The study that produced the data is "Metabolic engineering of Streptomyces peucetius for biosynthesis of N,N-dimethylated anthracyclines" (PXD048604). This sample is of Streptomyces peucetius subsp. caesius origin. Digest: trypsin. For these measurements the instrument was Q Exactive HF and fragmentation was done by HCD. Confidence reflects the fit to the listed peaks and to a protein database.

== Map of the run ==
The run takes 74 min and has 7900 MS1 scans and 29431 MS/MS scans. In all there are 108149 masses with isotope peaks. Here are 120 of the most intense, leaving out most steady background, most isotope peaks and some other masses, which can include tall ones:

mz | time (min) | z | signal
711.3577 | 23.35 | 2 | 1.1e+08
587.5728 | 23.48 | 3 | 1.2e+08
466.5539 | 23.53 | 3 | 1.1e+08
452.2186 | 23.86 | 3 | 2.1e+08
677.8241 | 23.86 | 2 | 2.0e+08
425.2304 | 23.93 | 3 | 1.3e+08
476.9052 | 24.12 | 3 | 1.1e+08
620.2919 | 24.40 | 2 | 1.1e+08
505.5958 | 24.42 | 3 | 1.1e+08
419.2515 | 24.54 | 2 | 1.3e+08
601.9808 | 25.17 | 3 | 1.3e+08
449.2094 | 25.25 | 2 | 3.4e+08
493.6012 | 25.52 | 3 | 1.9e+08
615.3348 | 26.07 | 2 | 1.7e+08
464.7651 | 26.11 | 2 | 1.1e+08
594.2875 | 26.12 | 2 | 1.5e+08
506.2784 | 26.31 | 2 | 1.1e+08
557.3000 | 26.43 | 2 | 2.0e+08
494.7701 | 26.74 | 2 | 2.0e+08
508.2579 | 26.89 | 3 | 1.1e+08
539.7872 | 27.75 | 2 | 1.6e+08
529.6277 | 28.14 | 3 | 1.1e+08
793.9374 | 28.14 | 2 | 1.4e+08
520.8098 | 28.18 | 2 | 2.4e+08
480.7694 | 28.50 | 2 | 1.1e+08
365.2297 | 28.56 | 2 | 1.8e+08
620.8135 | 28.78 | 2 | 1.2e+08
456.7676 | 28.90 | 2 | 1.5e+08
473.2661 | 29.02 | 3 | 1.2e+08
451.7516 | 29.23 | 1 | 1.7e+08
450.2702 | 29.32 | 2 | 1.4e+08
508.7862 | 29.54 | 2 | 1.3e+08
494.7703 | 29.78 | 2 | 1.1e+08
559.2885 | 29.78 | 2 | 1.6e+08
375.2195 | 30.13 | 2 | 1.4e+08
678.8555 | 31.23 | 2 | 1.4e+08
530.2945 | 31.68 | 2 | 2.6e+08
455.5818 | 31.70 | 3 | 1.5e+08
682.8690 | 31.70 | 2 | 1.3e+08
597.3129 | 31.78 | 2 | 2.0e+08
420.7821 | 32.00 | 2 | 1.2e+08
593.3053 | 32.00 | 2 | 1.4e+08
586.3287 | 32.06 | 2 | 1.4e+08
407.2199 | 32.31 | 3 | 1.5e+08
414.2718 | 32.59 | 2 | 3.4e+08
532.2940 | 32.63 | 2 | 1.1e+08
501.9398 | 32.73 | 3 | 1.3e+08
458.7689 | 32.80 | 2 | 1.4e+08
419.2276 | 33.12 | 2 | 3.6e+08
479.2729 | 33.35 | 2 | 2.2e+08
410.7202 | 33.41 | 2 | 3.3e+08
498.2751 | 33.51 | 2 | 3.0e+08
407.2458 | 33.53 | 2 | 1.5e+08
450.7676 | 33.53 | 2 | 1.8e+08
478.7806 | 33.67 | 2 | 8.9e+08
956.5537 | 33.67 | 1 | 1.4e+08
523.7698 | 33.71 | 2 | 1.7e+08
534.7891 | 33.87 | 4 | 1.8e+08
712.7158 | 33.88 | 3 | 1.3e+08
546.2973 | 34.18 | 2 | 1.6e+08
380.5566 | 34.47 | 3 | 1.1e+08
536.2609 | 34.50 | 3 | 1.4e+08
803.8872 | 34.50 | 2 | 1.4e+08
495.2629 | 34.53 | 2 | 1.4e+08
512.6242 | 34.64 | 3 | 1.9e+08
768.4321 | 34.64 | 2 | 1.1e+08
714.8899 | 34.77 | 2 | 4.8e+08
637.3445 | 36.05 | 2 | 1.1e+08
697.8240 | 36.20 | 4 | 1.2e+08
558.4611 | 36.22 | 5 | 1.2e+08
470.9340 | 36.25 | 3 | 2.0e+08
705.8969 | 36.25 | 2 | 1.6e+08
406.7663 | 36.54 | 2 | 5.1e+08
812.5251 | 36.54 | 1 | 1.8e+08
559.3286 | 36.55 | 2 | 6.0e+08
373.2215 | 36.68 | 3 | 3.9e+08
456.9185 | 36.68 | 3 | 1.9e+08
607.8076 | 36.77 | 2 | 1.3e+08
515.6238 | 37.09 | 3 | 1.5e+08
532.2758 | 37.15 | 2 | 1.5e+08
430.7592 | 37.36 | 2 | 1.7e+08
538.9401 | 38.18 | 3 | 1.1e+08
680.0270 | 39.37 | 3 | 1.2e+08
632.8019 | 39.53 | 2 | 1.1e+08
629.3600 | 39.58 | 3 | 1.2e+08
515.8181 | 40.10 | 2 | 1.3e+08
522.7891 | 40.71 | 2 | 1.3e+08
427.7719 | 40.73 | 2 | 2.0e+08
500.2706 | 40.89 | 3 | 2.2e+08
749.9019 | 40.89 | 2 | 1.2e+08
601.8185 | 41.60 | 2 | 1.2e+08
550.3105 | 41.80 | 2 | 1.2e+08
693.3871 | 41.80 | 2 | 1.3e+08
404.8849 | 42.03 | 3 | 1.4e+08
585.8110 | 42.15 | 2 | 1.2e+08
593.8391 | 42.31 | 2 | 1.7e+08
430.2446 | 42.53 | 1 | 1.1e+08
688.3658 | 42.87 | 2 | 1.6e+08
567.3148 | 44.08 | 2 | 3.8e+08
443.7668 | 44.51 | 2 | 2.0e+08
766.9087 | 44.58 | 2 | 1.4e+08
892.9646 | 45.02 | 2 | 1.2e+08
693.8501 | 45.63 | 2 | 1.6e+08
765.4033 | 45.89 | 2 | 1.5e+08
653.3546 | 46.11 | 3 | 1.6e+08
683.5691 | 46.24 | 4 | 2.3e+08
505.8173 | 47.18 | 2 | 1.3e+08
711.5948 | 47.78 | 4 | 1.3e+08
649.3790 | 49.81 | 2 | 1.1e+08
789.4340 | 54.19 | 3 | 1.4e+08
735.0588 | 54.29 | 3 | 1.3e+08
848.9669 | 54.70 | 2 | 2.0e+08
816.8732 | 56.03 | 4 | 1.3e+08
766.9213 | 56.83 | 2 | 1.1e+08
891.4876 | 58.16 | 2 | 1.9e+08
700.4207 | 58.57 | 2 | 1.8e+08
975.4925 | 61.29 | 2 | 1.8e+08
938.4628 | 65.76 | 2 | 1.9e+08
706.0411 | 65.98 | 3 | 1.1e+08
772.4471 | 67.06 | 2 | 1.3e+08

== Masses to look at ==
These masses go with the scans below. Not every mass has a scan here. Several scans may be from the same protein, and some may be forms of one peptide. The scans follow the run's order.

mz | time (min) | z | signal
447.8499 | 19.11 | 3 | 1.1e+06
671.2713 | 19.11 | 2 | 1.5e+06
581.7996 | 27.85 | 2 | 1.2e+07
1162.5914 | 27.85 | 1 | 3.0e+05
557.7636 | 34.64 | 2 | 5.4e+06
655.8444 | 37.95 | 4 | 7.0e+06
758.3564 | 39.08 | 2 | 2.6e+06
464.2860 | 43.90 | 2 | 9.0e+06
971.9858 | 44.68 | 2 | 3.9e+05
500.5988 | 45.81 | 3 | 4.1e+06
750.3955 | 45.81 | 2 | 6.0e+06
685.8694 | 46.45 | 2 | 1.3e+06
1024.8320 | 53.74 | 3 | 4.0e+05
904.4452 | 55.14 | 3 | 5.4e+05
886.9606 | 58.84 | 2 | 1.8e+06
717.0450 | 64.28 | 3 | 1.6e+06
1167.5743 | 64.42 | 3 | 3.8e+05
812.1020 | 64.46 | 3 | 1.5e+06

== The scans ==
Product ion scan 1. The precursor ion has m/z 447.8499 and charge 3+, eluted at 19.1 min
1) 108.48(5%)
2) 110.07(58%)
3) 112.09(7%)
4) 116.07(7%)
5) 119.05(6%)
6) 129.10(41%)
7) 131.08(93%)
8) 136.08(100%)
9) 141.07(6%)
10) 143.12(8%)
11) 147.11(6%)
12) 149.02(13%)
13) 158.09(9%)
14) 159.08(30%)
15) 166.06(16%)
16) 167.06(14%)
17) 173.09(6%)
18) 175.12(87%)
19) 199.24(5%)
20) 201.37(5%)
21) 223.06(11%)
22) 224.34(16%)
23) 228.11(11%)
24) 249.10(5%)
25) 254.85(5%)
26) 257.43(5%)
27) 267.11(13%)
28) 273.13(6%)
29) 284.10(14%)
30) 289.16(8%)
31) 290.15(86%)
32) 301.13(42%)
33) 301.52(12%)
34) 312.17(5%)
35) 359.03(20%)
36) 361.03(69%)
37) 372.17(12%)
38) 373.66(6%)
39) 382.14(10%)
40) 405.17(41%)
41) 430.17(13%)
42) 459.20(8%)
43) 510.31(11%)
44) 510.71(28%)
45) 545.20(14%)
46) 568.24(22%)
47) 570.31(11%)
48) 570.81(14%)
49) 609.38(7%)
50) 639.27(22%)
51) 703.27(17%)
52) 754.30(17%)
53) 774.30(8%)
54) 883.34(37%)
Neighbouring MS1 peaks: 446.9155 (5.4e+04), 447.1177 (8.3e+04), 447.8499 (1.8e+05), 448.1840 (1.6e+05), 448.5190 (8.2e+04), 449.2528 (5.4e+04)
Marked peaks: 175.12 (y1 +R) | 290.15 (y2 +D) | 405.17 (y3 +D) | 568.24 (y4 +Y) | 639.27 (y5 +A) | 754.30 (y6 +D) | 883.34 (y7 +E) | 510.71 (y8++ +H) | 159.08 (b2 +SA) | 459.20 (b4 +YH) | 703.27 (b6 +ED) | 774.30 (b7 +A) | 158.09 (y1-NH3) | 141.07 (b2-H2O) | 131.08 (a2) | 249.10 (int HE-H2O) | 267.11 (int HE) | 273.13 (int YH-CO) | 301.13 (int YH) | 372.17 (int AYH) | 382.14 (int HED) | 430.17 (int YHE) | 545.20 (int YHED) | 110.07 (immonium H) | 112.09 (immonium R-NH3) | 136.08 (immonium Y)
Sequence: SAYHEDAYDDR
Chance of being right: 0.99

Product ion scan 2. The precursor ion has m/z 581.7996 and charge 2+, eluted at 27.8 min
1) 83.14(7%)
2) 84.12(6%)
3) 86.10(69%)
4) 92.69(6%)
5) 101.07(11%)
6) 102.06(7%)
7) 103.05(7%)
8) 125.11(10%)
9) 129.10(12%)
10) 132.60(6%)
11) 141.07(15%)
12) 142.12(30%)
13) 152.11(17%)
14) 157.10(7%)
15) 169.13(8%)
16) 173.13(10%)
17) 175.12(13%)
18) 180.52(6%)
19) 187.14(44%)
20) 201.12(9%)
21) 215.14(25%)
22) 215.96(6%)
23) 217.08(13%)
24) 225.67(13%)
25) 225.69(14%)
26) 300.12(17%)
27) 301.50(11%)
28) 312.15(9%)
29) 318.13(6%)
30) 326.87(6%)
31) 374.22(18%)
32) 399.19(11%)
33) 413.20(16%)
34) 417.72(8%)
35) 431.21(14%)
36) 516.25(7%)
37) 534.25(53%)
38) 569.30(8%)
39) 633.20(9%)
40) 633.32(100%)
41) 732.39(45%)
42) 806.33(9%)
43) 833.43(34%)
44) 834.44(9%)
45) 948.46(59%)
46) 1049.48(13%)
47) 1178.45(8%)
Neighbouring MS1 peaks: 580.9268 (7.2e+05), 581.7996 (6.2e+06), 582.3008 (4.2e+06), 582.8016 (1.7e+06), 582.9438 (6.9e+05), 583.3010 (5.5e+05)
Marked peaks: 175.12 (y1 +R) | 374.22 (y4 +AGA) | 534.25 (y5 +C[Carbamidomethyl]) | 633.32 (y6 +V) | 732.39 (y7 +V) | 833.43 (y8 +T) | 948.46 (y9 +D) | 215.14 (b2 +LT) | 431.21 (b4 +DT) | 516.25 (y10-H2O++) | 312.15 (b3-H2O) | 413.20 (b4-H2O) | 187.14 (a2) | 173.13 (int TV-CO) | 201.12 (int TV) | 217.08 (int TD) | 300.12 (int TDT-H2O) | 318.13 (int TDT) | 86.10 (immonium L/I)
Sequence: LTDTVVC[Carbamidomethyl]AGAR
Chance of being right: 0.99

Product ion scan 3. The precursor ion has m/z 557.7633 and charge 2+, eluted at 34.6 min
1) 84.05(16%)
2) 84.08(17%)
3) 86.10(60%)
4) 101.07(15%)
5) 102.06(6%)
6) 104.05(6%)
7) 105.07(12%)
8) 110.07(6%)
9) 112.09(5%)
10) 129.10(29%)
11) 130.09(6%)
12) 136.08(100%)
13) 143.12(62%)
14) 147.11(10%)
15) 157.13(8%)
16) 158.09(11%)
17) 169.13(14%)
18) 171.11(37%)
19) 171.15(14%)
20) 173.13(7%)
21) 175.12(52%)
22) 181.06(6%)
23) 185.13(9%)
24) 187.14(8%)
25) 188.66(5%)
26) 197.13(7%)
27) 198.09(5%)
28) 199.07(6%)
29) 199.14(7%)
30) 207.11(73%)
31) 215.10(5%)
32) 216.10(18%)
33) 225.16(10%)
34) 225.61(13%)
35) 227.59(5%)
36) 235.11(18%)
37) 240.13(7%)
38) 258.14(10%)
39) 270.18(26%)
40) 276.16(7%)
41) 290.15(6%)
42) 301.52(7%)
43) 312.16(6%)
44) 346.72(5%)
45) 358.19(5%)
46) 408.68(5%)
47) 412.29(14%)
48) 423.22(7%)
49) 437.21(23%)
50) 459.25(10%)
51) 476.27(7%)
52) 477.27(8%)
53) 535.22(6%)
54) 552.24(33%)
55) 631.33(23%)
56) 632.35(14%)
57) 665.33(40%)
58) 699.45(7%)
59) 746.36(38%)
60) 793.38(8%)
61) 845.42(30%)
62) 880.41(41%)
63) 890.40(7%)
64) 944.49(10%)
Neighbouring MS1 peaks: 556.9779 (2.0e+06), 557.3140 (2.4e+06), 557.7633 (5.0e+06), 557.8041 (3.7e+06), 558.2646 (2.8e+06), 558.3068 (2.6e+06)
Marked peaks: 175.12 (y1 +R) | 290.15 (y2 +D) | 437.21 (y3 +F) | 552.24 (y4 +D) | 665.33 (y5 +I) | 793.38 (y6 +Q) | 880.41 (y7 +S) | 235.11 (b2 +AY) | 158.09 (y1-NH3) | 535.22 (y4-NH3) | 207.11 (a2) | 198.09 (int SQ-H2O) | 216.10 (int SQ) | 84.05 (immonium Q-NH3) | 86.10 (immonium L/I) | 101.07 (immonium Q) | 112.09 (immonium R-NH3) | 136.08 (immonium Y)
Sequence: AYSQIDFDR
Chance of being right: 0.99
Protein: Fructose-1,6-bisphosphatase (glpX, A0ABY6IAY5)

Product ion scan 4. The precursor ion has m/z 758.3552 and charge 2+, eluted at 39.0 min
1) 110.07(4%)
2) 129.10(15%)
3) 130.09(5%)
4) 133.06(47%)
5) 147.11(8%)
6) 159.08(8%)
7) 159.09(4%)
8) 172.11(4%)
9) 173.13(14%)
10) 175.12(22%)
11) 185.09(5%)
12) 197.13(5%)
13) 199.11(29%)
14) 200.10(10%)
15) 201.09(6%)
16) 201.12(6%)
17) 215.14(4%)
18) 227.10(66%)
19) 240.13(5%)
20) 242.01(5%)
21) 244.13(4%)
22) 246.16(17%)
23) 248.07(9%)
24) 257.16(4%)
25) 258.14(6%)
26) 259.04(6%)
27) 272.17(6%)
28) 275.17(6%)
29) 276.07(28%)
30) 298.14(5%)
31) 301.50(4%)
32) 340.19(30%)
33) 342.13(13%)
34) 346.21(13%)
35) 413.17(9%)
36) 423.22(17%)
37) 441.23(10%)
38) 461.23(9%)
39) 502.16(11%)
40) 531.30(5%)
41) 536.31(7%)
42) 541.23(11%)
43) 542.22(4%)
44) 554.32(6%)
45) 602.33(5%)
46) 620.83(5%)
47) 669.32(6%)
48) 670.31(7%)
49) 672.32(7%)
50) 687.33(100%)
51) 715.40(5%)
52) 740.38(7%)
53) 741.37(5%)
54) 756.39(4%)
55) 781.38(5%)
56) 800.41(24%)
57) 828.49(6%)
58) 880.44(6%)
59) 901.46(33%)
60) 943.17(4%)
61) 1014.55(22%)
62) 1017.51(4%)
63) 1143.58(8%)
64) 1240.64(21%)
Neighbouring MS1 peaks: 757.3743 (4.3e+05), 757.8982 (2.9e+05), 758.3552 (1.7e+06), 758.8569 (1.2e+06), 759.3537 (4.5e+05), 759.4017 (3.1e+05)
Marked peaks: 147.11 (y1 +K) | 275.17 (y2 +Q) | 346.21 (y3 +A) | 461.23 (y4 +D) | 687.33 (y6 +PE) | 800.41 (y7 +L) | 901.46 (y8 +T) | 1014.55 (y9 +L) | 1143.58 (y10 +E) | 1240.64 (y11 +P) | 620.83 (y11++) | 276.07 (b2 +DC[Carbamidomethyl]) | 502.16 (b4 +PE) | 129.10 (y1-H2O) | 130.09 (y1-NH3) | 257.16 (y2-H2O) | 258.14 (y2-NH3) | 669.32 (y6-H2O) | 670.31 (y6-NH3) | 248.07 (a2) | 172.11 (int AQ-CO) | 197.13 (int LT-H2O) | 199.11 (int PE-CO) | 200.10 (int AQ) | 215.14 (int LT) | 227.10 (int PE) | 340.19 (int PEL) | 342.13 (int PED) | 413.17 (int PEDA) | 441.23 (int PELT) | 541.23 (int PEDAQ) | 554.32 (int PELTL)
Sequence: DC[Carbamidomethyl]PELTLPEDAQK
Chance of being right: 0.99
Protein: Ribosomal silencing factor RsfS (rsfS, A0ABY6IHI9)

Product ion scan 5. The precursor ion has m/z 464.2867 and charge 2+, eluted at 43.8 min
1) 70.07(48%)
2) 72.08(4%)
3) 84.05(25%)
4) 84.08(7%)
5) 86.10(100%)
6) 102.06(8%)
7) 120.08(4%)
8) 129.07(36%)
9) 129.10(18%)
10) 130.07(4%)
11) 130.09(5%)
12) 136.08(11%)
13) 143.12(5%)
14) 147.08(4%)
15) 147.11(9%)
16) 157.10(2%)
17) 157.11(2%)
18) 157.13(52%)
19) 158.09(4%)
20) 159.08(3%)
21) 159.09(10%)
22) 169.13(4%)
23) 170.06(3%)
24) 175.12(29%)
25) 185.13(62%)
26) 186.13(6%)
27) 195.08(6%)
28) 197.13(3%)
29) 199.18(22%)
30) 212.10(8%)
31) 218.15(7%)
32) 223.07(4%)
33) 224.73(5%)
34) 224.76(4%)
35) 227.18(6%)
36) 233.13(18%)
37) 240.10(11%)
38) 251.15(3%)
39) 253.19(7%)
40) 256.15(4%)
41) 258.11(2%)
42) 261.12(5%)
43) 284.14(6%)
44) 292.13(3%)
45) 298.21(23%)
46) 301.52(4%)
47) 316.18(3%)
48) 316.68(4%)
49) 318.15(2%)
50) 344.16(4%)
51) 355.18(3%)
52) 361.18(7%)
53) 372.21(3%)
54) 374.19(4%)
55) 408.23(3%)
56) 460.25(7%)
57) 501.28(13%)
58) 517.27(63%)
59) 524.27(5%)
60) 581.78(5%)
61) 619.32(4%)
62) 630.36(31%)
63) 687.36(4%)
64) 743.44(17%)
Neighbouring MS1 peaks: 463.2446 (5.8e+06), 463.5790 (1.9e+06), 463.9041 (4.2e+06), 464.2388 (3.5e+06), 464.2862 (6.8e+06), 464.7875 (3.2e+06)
Marked peaks: 175.12 (y1 +R) | 361.18 (y3 +AD) | 460.25 (y4 +V) | 517.27 (y5 +G) | 630.36 (y6 +L) | 743.44 (y7 +L) | 185.13 (b2 +AL) | 298.21 (b3 +L) | 158.09 (y1-NH3) | 344.16 (y3-NH3) | 157.13 (a2) | 129.10 (int GV-CO) | 157.10 (int GV) | 199.18 (int LL-CO) | 227.18 (int LL) | 72.08 (immonium V) | 86.10 (immonium L/I)
Sequence: ALLLGVADR
Chance of being right: 0.99

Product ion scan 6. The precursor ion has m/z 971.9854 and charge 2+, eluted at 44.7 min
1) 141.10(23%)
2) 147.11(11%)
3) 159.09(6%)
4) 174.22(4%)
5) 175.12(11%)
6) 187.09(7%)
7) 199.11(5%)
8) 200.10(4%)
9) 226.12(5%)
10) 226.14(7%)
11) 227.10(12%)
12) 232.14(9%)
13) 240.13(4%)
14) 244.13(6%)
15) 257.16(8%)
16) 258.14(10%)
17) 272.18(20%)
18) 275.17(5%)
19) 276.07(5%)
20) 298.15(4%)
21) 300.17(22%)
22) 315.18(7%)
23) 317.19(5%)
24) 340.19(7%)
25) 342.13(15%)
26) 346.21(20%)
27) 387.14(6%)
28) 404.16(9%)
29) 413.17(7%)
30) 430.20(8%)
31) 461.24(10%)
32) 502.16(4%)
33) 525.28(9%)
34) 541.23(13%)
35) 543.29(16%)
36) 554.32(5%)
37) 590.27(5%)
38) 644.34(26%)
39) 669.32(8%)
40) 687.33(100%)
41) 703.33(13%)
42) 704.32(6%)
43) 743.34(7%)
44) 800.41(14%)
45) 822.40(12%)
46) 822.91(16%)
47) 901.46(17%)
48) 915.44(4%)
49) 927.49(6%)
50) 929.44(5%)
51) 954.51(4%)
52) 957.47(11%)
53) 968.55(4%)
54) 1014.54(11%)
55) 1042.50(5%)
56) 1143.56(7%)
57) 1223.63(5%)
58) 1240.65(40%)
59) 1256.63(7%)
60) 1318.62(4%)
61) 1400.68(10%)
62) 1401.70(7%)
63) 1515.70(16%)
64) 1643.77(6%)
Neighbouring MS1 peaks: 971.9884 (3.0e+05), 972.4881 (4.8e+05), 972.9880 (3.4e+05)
Compared with scan 4, this peptide measures about 427.26 Da heavier. Shared peaks include scan 4's y2, y3, y4, y6, y7, y8, y9 and y11. Shifted by that mass: scan 4's b2 to 703.33 (b5 here).
Marked peaks: 147.11 (y1 +K) | 275.17 (y2 +Q) | 346.21 (y3 +A) | 461.24 (y4 +D) | 590.27 (y5 +E) | 687.33 (y6 +P) | 800.41 (y7 +L) | 901.46 (y8 +T) | 1014.54 (y9 +L) | 1240.65 (y11 +PE) | 1400.68 (y12 +C[Carbamidomethyl]) | 1515.70 (y13 +D) | 1643.77 (y14 +K) | 822.40 (y14++) | 915.44 (y15++ +W) | 300.17 (b2 +LW) | 543.29 (b4 +KD) | 703.33 (b5 +C[Carbamidomethyl]) | 1042.50 (b8 +PEL) | 1143.56 (b9 +T) | 1256.63 (b10 +L) | 257.16 (y2-H2O) | 258.14 (y2-NH3) | 669.32 (y6-H2O) | 1223.63 (y11-NH3) | 525.28 (b4-H2O) | 272.18 (a2) | 199.11 (int PE-CO) | 200.10 (int AQ) | 227.10 (int PE) | 244.13 (int KD) | 276.07 (int DC[Carbamidomethyl]) | 315.18 (int WK) | 340.19 (int PEL) | 342.13 (int PED) | 387.14 (int C[Carbamidomethyl]PE) | 404.16 (int KDC[Carbamidomethyl]) | 413.17 (int PEDA) | 502.16 (int DC[Carbamidomethyl]PE) | 541.23 (int PEDAQ) | 554.32 (int PELTL) | 159.09 (immonium W) | 822.91 (y14++ M+1)
Sequence: LWKDC[Carbamidomethyl]PELTLPEDAQK
Chance of being right: 0.99
Protein: Ribosomal silencing factor RsfS (rsfS, A0ABY6IHI9)

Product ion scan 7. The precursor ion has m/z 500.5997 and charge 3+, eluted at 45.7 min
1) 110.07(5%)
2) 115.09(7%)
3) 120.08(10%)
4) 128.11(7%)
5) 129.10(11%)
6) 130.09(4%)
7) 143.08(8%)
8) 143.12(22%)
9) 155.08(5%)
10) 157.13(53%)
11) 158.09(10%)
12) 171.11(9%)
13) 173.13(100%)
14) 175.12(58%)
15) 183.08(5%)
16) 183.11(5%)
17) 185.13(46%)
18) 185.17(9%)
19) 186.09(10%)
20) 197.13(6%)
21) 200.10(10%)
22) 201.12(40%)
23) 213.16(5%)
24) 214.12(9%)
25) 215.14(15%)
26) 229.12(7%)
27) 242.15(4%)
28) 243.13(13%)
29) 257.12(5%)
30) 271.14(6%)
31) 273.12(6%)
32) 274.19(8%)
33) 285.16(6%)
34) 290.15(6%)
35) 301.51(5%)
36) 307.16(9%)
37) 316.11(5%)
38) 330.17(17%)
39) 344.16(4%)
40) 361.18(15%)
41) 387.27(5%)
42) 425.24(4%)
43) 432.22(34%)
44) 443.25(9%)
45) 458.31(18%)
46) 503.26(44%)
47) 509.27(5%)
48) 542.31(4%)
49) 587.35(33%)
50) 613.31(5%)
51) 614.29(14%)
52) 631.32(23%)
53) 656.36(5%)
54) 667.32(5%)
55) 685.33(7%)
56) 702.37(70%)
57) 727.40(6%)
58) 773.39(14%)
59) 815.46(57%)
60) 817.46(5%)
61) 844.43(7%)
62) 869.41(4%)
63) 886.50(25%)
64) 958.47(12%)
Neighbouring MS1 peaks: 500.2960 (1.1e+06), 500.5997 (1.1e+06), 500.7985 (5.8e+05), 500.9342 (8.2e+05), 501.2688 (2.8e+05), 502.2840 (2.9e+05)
Marked peaks: 175.12 (y1 +R) | 290.15 (y2 +D) | 361.18 (y3 +A) | 432.22 (y4 +A) | 503.26 (y5 +A) | 631.32 (y6 +Q) | 773.39 (y8 +AA) | 844.43 (y9 +A) | 958.47 (y10 +N) | 201.12 (b2 +SI) | 330.17 (b3 +E) | 443.25 (b4 +L) | 656.36 (b6 +VN) | 727.40 (b7 +A) | 158.09 (y1-NH3) | 273.12 (y2-NH3) | 344.16 (y3-NH3) | 613.31 (y6-H2O) | 614.29 (y6-NH3) | 307.16 (y6-H2O++) | 183.11 (b2-H2O) | 425.24 (b4-H2O) | 173.13 (a2) | 115.09 (int AA-CO) | 143.08 (int AA) | 185.17 (int LV-CO) | 186.09 (int NA) | 200.10 (int AQ) | 213.16 (int LV) | 214.12 (int VN) | 215.14 (int IE-CO) | 243.13 (int IE) | 257.12 (int NAA) | 271.14 (int AAQ) | 285.16 (int VNA)
Sequence: SIELVNAAAQAAADR
Chance of being right: 0.99
Protein: Ribosomal silencing factor RsfS (rsfS, A0ABY6IHI9)
Likely also present: LALDEALVR (2+), giving 185.13 (b2) | 274.19 (y2) | 387.27 (y3) | 458.31 (y4) | 587.35 (y5) | 815.46 (y7) | 886.50 (y8)

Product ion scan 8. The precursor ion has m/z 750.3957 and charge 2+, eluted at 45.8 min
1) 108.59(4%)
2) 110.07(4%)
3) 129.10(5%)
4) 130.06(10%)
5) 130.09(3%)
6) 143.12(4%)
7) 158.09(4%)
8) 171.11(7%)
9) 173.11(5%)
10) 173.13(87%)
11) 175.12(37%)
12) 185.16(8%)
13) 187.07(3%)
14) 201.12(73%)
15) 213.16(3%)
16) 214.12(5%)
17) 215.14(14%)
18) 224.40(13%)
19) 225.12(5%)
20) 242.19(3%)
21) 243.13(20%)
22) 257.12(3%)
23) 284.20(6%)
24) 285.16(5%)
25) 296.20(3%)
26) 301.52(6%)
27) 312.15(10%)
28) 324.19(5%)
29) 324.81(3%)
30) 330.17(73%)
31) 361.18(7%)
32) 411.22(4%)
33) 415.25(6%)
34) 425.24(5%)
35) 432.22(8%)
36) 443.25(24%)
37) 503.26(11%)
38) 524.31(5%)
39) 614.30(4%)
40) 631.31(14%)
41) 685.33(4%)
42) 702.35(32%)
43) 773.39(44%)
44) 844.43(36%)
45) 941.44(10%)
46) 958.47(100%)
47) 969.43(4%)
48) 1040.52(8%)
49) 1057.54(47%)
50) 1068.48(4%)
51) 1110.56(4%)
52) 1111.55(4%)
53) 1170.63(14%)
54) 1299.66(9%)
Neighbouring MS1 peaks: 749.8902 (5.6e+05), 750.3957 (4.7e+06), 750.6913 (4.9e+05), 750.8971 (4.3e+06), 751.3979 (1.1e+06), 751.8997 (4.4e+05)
Same neutral mass as scan 7, in a different charge state and at about the same time. Recurring here: that scan's y1, y3, y4, y5, y6, y8, y9 and y10.
Marked peaks: 175.12 (y1 +R) | 361.18 (y3 +AD) | 432.22 (y4 +A) | 503.26 (y5 +A) | 631.31 (y6 +Q) | 702.35 (y7 +A) | 773.39 (y8 +A) | 844.43 (y9 +A) | 958.47 (y10 +N) | 1057.54 (y11 +V) | 1170.63 (y12 +L) | 1299.66 (y13 +E) | 201.12 (b2 +SI) | 330.17 (b3 +E) | 443.25 (b4 +L) | 158.09 (y1-NH3) | 685.33 (y7-NH3) | 941.44 (y10-NH3) | 1040.52 (y11-NH3) | 312.15 (b3-H2O) | 425.24 (b4-H2O) | 524.31 (b5-H2O) | 173.13 (a2) | 415.25 (a4) | 185.16 (int LV-CO) | 187.07 (int AD) | 213.16 (int LV) | 214.12 (int VN) | 215.14 (int IE-CO) | 225.12 (int IE-H2O) | 243.13 (int IE) | 257.12 (int NAA) | 285.16 (int VNA)
Sequence: SIELVNAAAQAAADR
Chance of being right: 0.99
Protein: Ribosomal silencing factor RsfS (rsfS, A0ABY6IHI9)

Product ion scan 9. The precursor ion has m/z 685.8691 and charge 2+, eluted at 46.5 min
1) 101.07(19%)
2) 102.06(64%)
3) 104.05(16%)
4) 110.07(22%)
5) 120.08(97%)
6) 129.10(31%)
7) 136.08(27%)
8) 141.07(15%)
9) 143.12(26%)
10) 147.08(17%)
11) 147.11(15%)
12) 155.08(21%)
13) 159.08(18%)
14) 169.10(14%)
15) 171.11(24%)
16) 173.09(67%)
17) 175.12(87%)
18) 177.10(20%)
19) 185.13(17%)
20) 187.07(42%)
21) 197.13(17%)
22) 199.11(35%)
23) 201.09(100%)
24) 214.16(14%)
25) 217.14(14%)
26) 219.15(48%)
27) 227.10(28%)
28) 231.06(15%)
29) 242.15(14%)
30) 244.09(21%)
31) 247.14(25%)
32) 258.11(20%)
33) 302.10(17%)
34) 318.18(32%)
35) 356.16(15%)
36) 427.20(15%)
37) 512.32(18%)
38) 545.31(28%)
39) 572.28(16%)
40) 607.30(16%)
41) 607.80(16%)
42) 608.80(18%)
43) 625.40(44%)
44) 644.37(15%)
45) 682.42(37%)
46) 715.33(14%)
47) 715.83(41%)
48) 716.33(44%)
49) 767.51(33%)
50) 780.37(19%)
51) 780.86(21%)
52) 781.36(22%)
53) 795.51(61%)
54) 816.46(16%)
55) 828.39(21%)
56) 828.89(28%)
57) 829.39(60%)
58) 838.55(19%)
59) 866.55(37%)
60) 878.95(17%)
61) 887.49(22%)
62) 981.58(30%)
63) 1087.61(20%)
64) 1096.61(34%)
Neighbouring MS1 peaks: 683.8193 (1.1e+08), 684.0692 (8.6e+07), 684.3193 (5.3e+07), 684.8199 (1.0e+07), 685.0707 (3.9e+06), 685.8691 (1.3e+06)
Marked peaks: 147.08 (y2 +GA) | 512.32 (b4) | 625.40 (b5 +L) | 682.42 (b6 +G) | 795.51 (b7 +L) | 866.55 (b8 +A) | 981.58 (b9 +D) | 1096.61 (b10 +D) | 258.11 (y3-NH3) | 767.51 (a7) | 838.55 (a8) | 101.07 (immonium Q) | 102.06 (immonium E)
Sequence: IRELLGLADDQGA
Chance of being right: 0.99
Likely also present: AEVPFC[Carbamidomethyl]GHATVATAVALGER (3+), giving 175.12 (y1) | 201.09 (b2) | 545.31 (y5) | 644.37 (y6) | 816.46 (y8) | 887.49 (y9) | 1087.61 (y11)

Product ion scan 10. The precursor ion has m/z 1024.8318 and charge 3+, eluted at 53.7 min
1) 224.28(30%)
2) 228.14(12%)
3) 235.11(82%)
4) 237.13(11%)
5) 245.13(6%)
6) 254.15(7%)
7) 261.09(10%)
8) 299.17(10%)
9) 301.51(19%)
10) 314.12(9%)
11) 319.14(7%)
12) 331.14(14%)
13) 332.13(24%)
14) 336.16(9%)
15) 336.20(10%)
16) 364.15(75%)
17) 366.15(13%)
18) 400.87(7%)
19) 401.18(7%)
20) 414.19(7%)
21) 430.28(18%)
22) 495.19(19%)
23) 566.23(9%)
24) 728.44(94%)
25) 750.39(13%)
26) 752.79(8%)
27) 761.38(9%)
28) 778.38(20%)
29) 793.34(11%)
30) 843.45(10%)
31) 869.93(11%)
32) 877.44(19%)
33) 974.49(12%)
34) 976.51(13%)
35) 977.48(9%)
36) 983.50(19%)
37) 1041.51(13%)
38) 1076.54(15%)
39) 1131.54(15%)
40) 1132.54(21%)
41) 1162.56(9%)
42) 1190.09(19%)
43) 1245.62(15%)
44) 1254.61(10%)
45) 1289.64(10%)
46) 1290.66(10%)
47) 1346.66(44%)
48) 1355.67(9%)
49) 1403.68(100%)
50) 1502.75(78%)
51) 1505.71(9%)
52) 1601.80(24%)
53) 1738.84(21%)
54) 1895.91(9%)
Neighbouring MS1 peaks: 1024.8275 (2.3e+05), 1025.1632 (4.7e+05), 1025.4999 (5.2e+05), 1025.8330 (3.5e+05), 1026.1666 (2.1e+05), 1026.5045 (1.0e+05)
Marked peaks: 430.28 (y4) | 728.44 (y7 +GQI) | 843.45 (y8 +D) | 974.49 (y9 +M) | 1162.56 (y11 +GM) | 1346.66 (y13 +PS) | 1403.68 (y14 +G) | 1502.75 (y15 +V) | 1601.80 (y16 +V) | 869.93 (y17++ +H) | 983.50 (y20++ +AGV) | 1076.54 (y22++ +AD) | 1190.09 (y24++ +VQ) | 1289.64 (y26++ +AQ) | 235.11 (b2 +YA) | 364.15 (b3 +E) | 495.19 (b4 +M) | 566.23 (b5 +A) | 793.34 (b7 +QV) | 1131.54 (y23-H2O++) | 1245.62 (y25-NH3++) | 336.16 (a3) | 228.14 (int QV) | 237.13 (int VH) | 254.15 (int VGP) | 261.09 (int EM) | 299.17 (int AQV) | 314.12 (int AEM-H2O) | 331.14 (int MAQ) | 332.13 (int AEM) | 336.20 (int VHV)
Sequence: YAEMAQVQADAGVHVVGPSGMMDGQIGVVR
Chance of being right: 0.99

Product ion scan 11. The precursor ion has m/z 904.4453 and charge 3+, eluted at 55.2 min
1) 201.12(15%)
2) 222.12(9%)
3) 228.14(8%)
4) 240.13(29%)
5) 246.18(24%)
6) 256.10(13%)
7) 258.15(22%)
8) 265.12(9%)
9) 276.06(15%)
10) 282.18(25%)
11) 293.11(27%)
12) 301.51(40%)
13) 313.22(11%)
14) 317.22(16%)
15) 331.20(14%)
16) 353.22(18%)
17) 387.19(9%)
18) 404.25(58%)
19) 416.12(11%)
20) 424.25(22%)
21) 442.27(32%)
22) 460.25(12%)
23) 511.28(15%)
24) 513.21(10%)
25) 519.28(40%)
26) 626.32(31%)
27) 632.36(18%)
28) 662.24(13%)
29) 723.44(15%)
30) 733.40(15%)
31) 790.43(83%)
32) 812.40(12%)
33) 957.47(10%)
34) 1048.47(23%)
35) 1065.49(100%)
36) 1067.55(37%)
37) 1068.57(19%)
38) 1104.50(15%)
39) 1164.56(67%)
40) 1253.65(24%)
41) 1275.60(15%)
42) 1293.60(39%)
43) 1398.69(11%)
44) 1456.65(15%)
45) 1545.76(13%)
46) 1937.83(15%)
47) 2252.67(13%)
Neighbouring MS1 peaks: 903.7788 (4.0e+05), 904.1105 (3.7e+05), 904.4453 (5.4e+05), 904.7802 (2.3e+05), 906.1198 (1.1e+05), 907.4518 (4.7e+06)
Marked peaks: 246.18 (y2 +VK) | 317.22 (y3 +A) | 404.25 (y4 +S) | 519.28 (y5 +D) | 632.36 (y6 +I) | 790.43 (y8 +GT) | 1065.49 (y10 +C[Carbamidomethyl]D) | 1164.56 (y11 +V) | 1293.60 (y12 +E) | 1456.65 (y13 +Y) | 258.15 (b2 +EK) | 442.27 (b4 +LA) | 723.44 (b7 +PAL) | 1253.65 (b12) | 1545.76 (b14 +YE) | 1048.47 (y10-NH3) | 1275.60 (y12-H2O) | 240.13 (b2-H2O) | 353.22 (b3-H2O) | 424.25 (b4-H2O) | 265.12 (int YE-CO) | 276.06 (int C[Carbamidomethyl]D) | 282.18 (int LAP) | 293.11 (int YE) | 313.22 (int KLA) | 387.19 (int DGTI)
Sequence: EKLAPALTGADWYEVC[Carbamidomethyl]DGTIDSAVK picked at isotope +2
Chance of being right: 0.99

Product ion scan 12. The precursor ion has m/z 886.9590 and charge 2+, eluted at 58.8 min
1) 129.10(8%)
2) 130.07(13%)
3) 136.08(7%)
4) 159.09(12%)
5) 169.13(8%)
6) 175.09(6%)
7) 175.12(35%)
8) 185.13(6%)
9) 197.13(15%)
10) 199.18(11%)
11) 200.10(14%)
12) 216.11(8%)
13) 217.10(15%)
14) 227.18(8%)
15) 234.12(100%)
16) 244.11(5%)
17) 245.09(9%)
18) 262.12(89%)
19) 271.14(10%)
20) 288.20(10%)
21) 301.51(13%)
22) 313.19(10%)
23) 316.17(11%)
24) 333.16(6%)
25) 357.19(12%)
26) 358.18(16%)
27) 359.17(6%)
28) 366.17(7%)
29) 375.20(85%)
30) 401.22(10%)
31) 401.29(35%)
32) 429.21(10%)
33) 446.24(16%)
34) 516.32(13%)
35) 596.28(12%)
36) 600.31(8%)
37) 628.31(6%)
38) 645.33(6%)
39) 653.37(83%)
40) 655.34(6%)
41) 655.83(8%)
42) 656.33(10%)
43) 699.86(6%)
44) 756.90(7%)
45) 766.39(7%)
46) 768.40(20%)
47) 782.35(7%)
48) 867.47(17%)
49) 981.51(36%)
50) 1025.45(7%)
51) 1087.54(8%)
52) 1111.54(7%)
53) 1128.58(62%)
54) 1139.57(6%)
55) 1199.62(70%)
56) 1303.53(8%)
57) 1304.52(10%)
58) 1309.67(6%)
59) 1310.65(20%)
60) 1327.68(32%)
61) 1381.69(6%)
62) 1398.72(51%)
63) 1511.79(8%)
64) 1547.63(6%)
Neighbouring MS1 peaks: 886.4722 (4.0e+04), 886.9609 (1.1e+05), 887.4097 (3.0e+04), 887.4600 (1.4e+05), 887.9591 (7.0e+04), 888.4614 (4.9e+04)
Marked peaks: no assignments
Sequence: unidentified

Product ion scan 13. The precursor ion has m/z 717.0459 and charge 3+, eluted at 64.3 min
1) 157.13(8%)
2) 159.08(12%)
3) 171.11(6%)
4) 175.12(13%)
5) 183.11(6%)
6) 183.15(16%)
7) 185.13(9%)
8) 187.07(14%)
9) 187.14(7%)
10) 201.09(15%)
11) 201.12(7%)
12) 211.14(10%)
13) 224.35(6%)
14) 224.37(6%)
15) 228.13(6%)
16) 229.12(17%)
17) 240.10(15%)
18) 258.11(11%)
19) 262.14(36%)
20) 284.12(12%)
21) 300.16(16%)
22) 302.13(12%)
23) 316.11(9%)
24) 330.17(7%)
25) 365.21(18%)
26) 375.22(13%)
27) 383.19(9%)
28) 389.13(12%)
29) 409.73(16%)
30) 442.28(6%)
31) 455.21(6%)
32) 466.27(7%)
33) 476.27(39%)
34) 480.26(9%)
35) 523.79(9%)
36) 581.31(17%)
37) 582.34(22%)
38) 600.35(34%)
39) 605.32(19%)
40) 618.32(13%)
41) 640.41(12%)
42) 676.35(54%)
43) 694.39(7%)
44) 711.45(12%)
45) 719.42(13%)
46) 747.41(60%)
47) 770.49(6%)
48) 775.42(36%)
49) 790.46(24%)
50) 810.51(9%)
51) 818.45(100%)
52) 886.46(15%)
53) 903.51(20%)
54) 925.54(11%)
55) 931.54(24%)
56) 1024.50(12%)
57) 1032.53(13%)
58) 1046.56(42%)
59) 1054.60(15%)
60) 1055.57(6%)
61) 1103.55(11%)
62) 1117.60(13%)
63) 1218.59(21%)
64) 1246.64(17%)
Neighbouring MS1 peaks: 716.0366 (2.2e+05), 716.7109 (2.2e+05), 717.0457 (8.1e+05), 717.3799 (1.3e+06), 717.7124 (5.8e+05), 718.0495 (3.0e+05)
Marked peaks: 262.14 (y2 +DK) | 375.22 (y3 +I) | 476.27 (y4 +T) | 605.32 (y5 +E) | 676.35 (y6 +A) | 775.42 (y7 +V) | 1032.53 (y9 +EQ) | 1103.55 (y10 +A) | 1218.59 (y11 +D) | 442.28 (b4) | 600.35 (b6 +GT) | 747.41 (b7 +F) | 818.45 (b8 +A) | 409.73 (b8++) | 931.54 (b9 +I) | 466.27 (b9++) | 1046.56 (b10 +D) | 523.79 (b10++) | 1117.60 (b11 +A) | 1246.64 (b12 +E) | 330.17 (y6-NH3++) | 886.46 (y8-NH3) | 582.34 (b6-H2O) | 365.21 (b7-H2O++) | 719.42 (a7) | 790.46 (a8) | 157.13 (int LA-CO) | 159.08 (int GT) | 185.13 (int LA) | 187.07 (int DA) | 201.09 (int AE) | 201.12 (int ID-CO) | 228.13 (int QV) | 229.12 (int ID) | 240.10 (int EQ-H2O) | 258.11 (int EQ) | 284.12 (int AET-H2O) | 300.16 (int AID) | 302.13 (int AET) | 316.11 (int DAE)
Sequence: RTLAGTFAIDAEQVAETIDK
Chance of being right: 0.99
Likely also present: GLPLEDVAPAALLR (2+), giving 171.11 (b2) | 175.12 (y1) | 640.41 (y6) | 711.45 (y7) | 925.54 (y9) | 1054.60 (y10)

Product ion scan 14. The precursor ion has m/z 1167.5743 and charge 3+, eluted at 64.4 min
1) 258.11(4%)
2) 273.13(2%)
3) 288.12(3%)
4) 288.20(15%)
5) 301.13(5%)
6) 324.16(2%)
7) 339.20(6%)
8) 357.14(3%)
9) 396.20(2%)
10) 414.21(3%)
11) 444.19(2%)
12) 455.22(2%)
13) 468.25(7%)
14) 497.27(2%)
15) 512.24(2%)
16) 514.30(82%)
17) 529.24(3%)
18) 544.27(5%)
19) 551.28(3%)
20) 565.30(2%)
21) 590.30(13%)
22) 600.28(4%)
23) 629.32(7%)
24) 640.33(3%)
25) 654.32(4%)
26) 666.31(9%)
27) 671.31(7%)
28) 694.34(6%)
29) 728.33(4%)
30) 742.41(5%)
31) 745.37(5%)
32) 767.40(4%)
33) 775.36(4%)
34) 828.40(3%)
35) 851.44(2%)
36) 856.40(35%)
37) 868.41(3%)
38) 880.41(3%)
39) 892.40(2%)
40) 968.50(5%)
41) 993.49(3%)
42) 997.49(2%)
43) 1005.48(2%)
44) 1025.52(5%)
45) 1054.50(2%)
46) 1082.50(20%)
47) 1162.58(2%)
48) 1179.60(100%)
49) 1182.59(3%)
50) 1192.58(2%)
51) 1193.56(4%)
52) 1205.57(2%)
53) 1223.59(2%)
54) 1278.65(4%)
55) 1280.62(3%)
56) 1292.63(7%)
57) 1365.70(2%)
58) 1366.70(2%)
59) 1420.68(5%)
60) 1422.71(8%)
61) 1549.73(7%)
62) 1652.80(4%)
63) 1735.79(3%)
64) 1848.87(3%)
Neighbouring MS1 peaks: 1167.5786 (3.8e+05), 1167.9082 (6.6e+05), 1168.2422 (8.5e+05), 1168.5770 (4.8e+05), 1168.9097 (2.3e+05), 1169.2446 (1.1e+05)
Marked peaks: 288.20 (y2 +LR) | 514.30 (y4 +PE) | 629.32 (y5 +D) | 742.41 (y6 +L) | 968.50 (y8 +PE) | 1025.52 (y9 +G) | 1179.60 (y11 +PG) | 590.30 (y11++) | 1278.65 (y12 +V) | 1365.70 (y13 +S) | 1422.71 (y14 +G) | 1652.80 (y16 +TE) | 301.13 (b2 +HY) | 414.21 (b3 +I) | 529.24 (b4 +D) | 600.28 (b5 +A) | 671.31 (b6 +A) | 728.33 (b7 +G) | 856.40 (b8 +Q) | 1082.50 (b10 +PE) | 1292.63 (b12 +PI) | 1420.68 (b13 +Q) | 1549.73 (b14 +E) | 775.36 (b14++) | 1735.79 (b15 +W) | 868.41 (b15++) | 1848.87 (b16 +L) | 497.27 (y4-NH3) | 1162.58 (y11-NH3) | 396.20 (b3-H2O) | 273.13 (a2) | 828.40 (a8) | 258.11 (int QE) | 288.12 (int TEG) | 324.16 (int PEP) | 339.20 (int PIQ) | 444.19 (int QEW) | 468.25 (int EPIQ) | 551.28 (int PGGPEL) | 565.30 (int PEPIQ) | 654.32 (int PIQEW) | 694.34 (int PEPIQE) | 1366.70 (y13 M+1)
Sequence: HYIDAAGQPEPIQEWLTEGSVPGGPELDPELR
Chance of being right: 0.99

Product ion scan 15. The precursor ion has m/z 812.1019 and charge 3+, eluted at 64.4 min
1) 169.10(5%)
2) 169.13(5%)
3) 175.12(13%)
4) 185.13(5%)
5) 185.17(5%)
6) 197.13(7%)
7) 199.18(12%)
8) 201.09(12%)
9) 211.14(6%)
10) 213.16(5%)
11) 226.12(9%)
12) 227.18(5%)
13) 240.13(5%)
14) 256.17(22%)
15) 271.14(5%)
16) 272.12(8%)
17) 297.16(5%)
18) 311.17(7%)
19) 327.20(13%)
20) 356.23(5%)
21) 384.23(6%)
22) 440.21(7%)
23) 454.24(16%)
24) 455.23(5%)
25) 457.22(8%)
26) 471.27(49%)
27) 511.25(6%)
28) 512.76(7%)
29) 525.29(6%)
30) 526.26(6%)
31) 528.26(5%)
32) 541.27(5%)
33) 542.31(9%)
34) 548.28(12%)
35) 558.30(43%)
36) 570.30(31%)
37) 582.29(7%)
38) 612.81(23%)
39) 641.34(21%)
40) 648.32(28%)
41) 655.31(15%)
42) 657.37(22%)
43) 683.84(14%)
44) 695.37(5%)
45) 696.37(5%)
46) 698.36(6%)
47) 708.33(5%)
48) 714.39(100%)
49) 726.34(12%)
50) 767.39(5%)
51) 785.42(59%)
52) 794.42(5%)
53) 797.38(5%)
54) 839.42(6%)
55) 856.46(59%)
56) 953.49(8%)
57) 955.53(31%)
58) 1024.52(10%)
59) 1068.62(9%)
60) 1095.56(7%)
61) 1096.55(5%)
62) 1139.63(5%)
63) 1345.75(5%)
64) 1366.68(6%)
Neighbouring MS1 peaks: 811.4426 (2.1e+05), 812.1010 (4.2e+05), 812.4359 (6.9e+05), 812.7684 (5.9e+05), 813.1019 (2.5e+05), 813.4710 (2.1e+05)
Marked peaks: 175.12 (y1 +R) | 471.27 (y4 +PQA) | 558.30 (y5 +S) | 657.37 (y6 +V) | 714.39 (y7 +G) | 785.42 (y8 +A) | 856.46 (y9 +A) | 955.53 (y10 +V) | 1068.62 (y11 +L) | 256.17 (b3 +AAL) | 327.20 (b4 +A) | 570.30 (b6 +GW) | 641.34 (b7 +A) | 698.36 (b8 +G) | 953.49 (b11 +SPA) | 1024.52 (b12 +A) | 1095.56 (b13 +A) | 1366.68 (b16 +EAA) | 454.24 (y4-NH3) | 541.27 (y5-NH3) | 271.14 (y5-NH3++) | 696.37 (y7-H2O) | 767.39 (b9-H2O) | 542.31 (a6) | 169.10 (int PA) | 185.13 (int AL) | 185.17 (int LV-CO) | 201.09 (int AE) | 213.16 (int LV) | 226.12 (int PQ) | 240.13 (int PAA) | 272.12 (int AAE) | 297.16 (int PQA) | 311.17 (int PAAA) | 440.21 (int PAAAE) | 511.25 (int PAAAEA)
Sequence: AALAGWAGSPAAAEAALVAAGVSPQAR
Chance of being right: 0.99
Protein: Ribosomal RNA small subunit methyltransferase A (rsmA, A0ABY6I9E8)

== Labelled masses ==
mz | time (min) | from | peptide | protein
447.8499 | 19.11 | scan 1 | SAYHEDAYDDR | -
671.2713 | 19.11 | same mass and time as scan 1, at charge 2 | SAYHEDAYDDR | -
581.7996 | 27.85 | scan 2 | LTDTVVC[Carbamidomethyl]AGAR | -
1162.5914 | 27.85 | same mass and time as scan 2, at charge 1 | LTDTVVC[Carbamidomethyl]AGAR | -
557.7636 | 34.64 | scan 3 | AYSQIDFDR | glpX
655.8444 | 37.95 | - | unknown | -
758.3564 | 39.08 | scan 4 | DC[Carbamidomethyl]PELTLPEDAQK | rsfS
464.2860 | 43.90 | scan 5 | ALLLGVADR | -
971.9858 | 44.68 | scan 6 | LWKDC[Carbamidomethyl]PELTLPEDAQK | rsfS
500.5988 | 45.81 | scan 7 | SIELVNAAAQAAADR | rsfS
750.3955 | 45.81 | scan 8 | SIELVNAAAQAAADR | rsfS
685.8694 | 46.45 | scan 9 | IRELLGLADDQGA | -
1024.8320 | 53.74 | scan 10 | YAEMAQVQADAGVHVVGPSGMMDGQIGVVR | -
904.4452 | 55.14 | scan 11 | EKLAPALTGADWYEVC[Carbamidomethyl]DGTIDSAVK picked at isotope +2 | -
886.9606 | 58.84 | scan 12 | unknown | -
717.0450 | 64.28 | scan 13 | RTLAGTFAIDAEQVAETIDK | -
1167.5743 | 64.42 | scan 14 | HYIDAAGQPEPIQEWLTEGSVPGGPELDPELR | -
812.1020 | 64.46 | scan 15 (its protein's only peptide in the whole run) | AALAGWAGSPAAAEAALVAAGVSPQAR | rsmA (rests on one peptide)

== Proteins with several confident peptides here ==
- Scans 4, 6, 7 and 8: 3 peptides of Ribosomal silencing factor RsfS (rsfS, A0ABY6IHI9). These scans cover residues 7-21 and 108-123 of its 144 residues.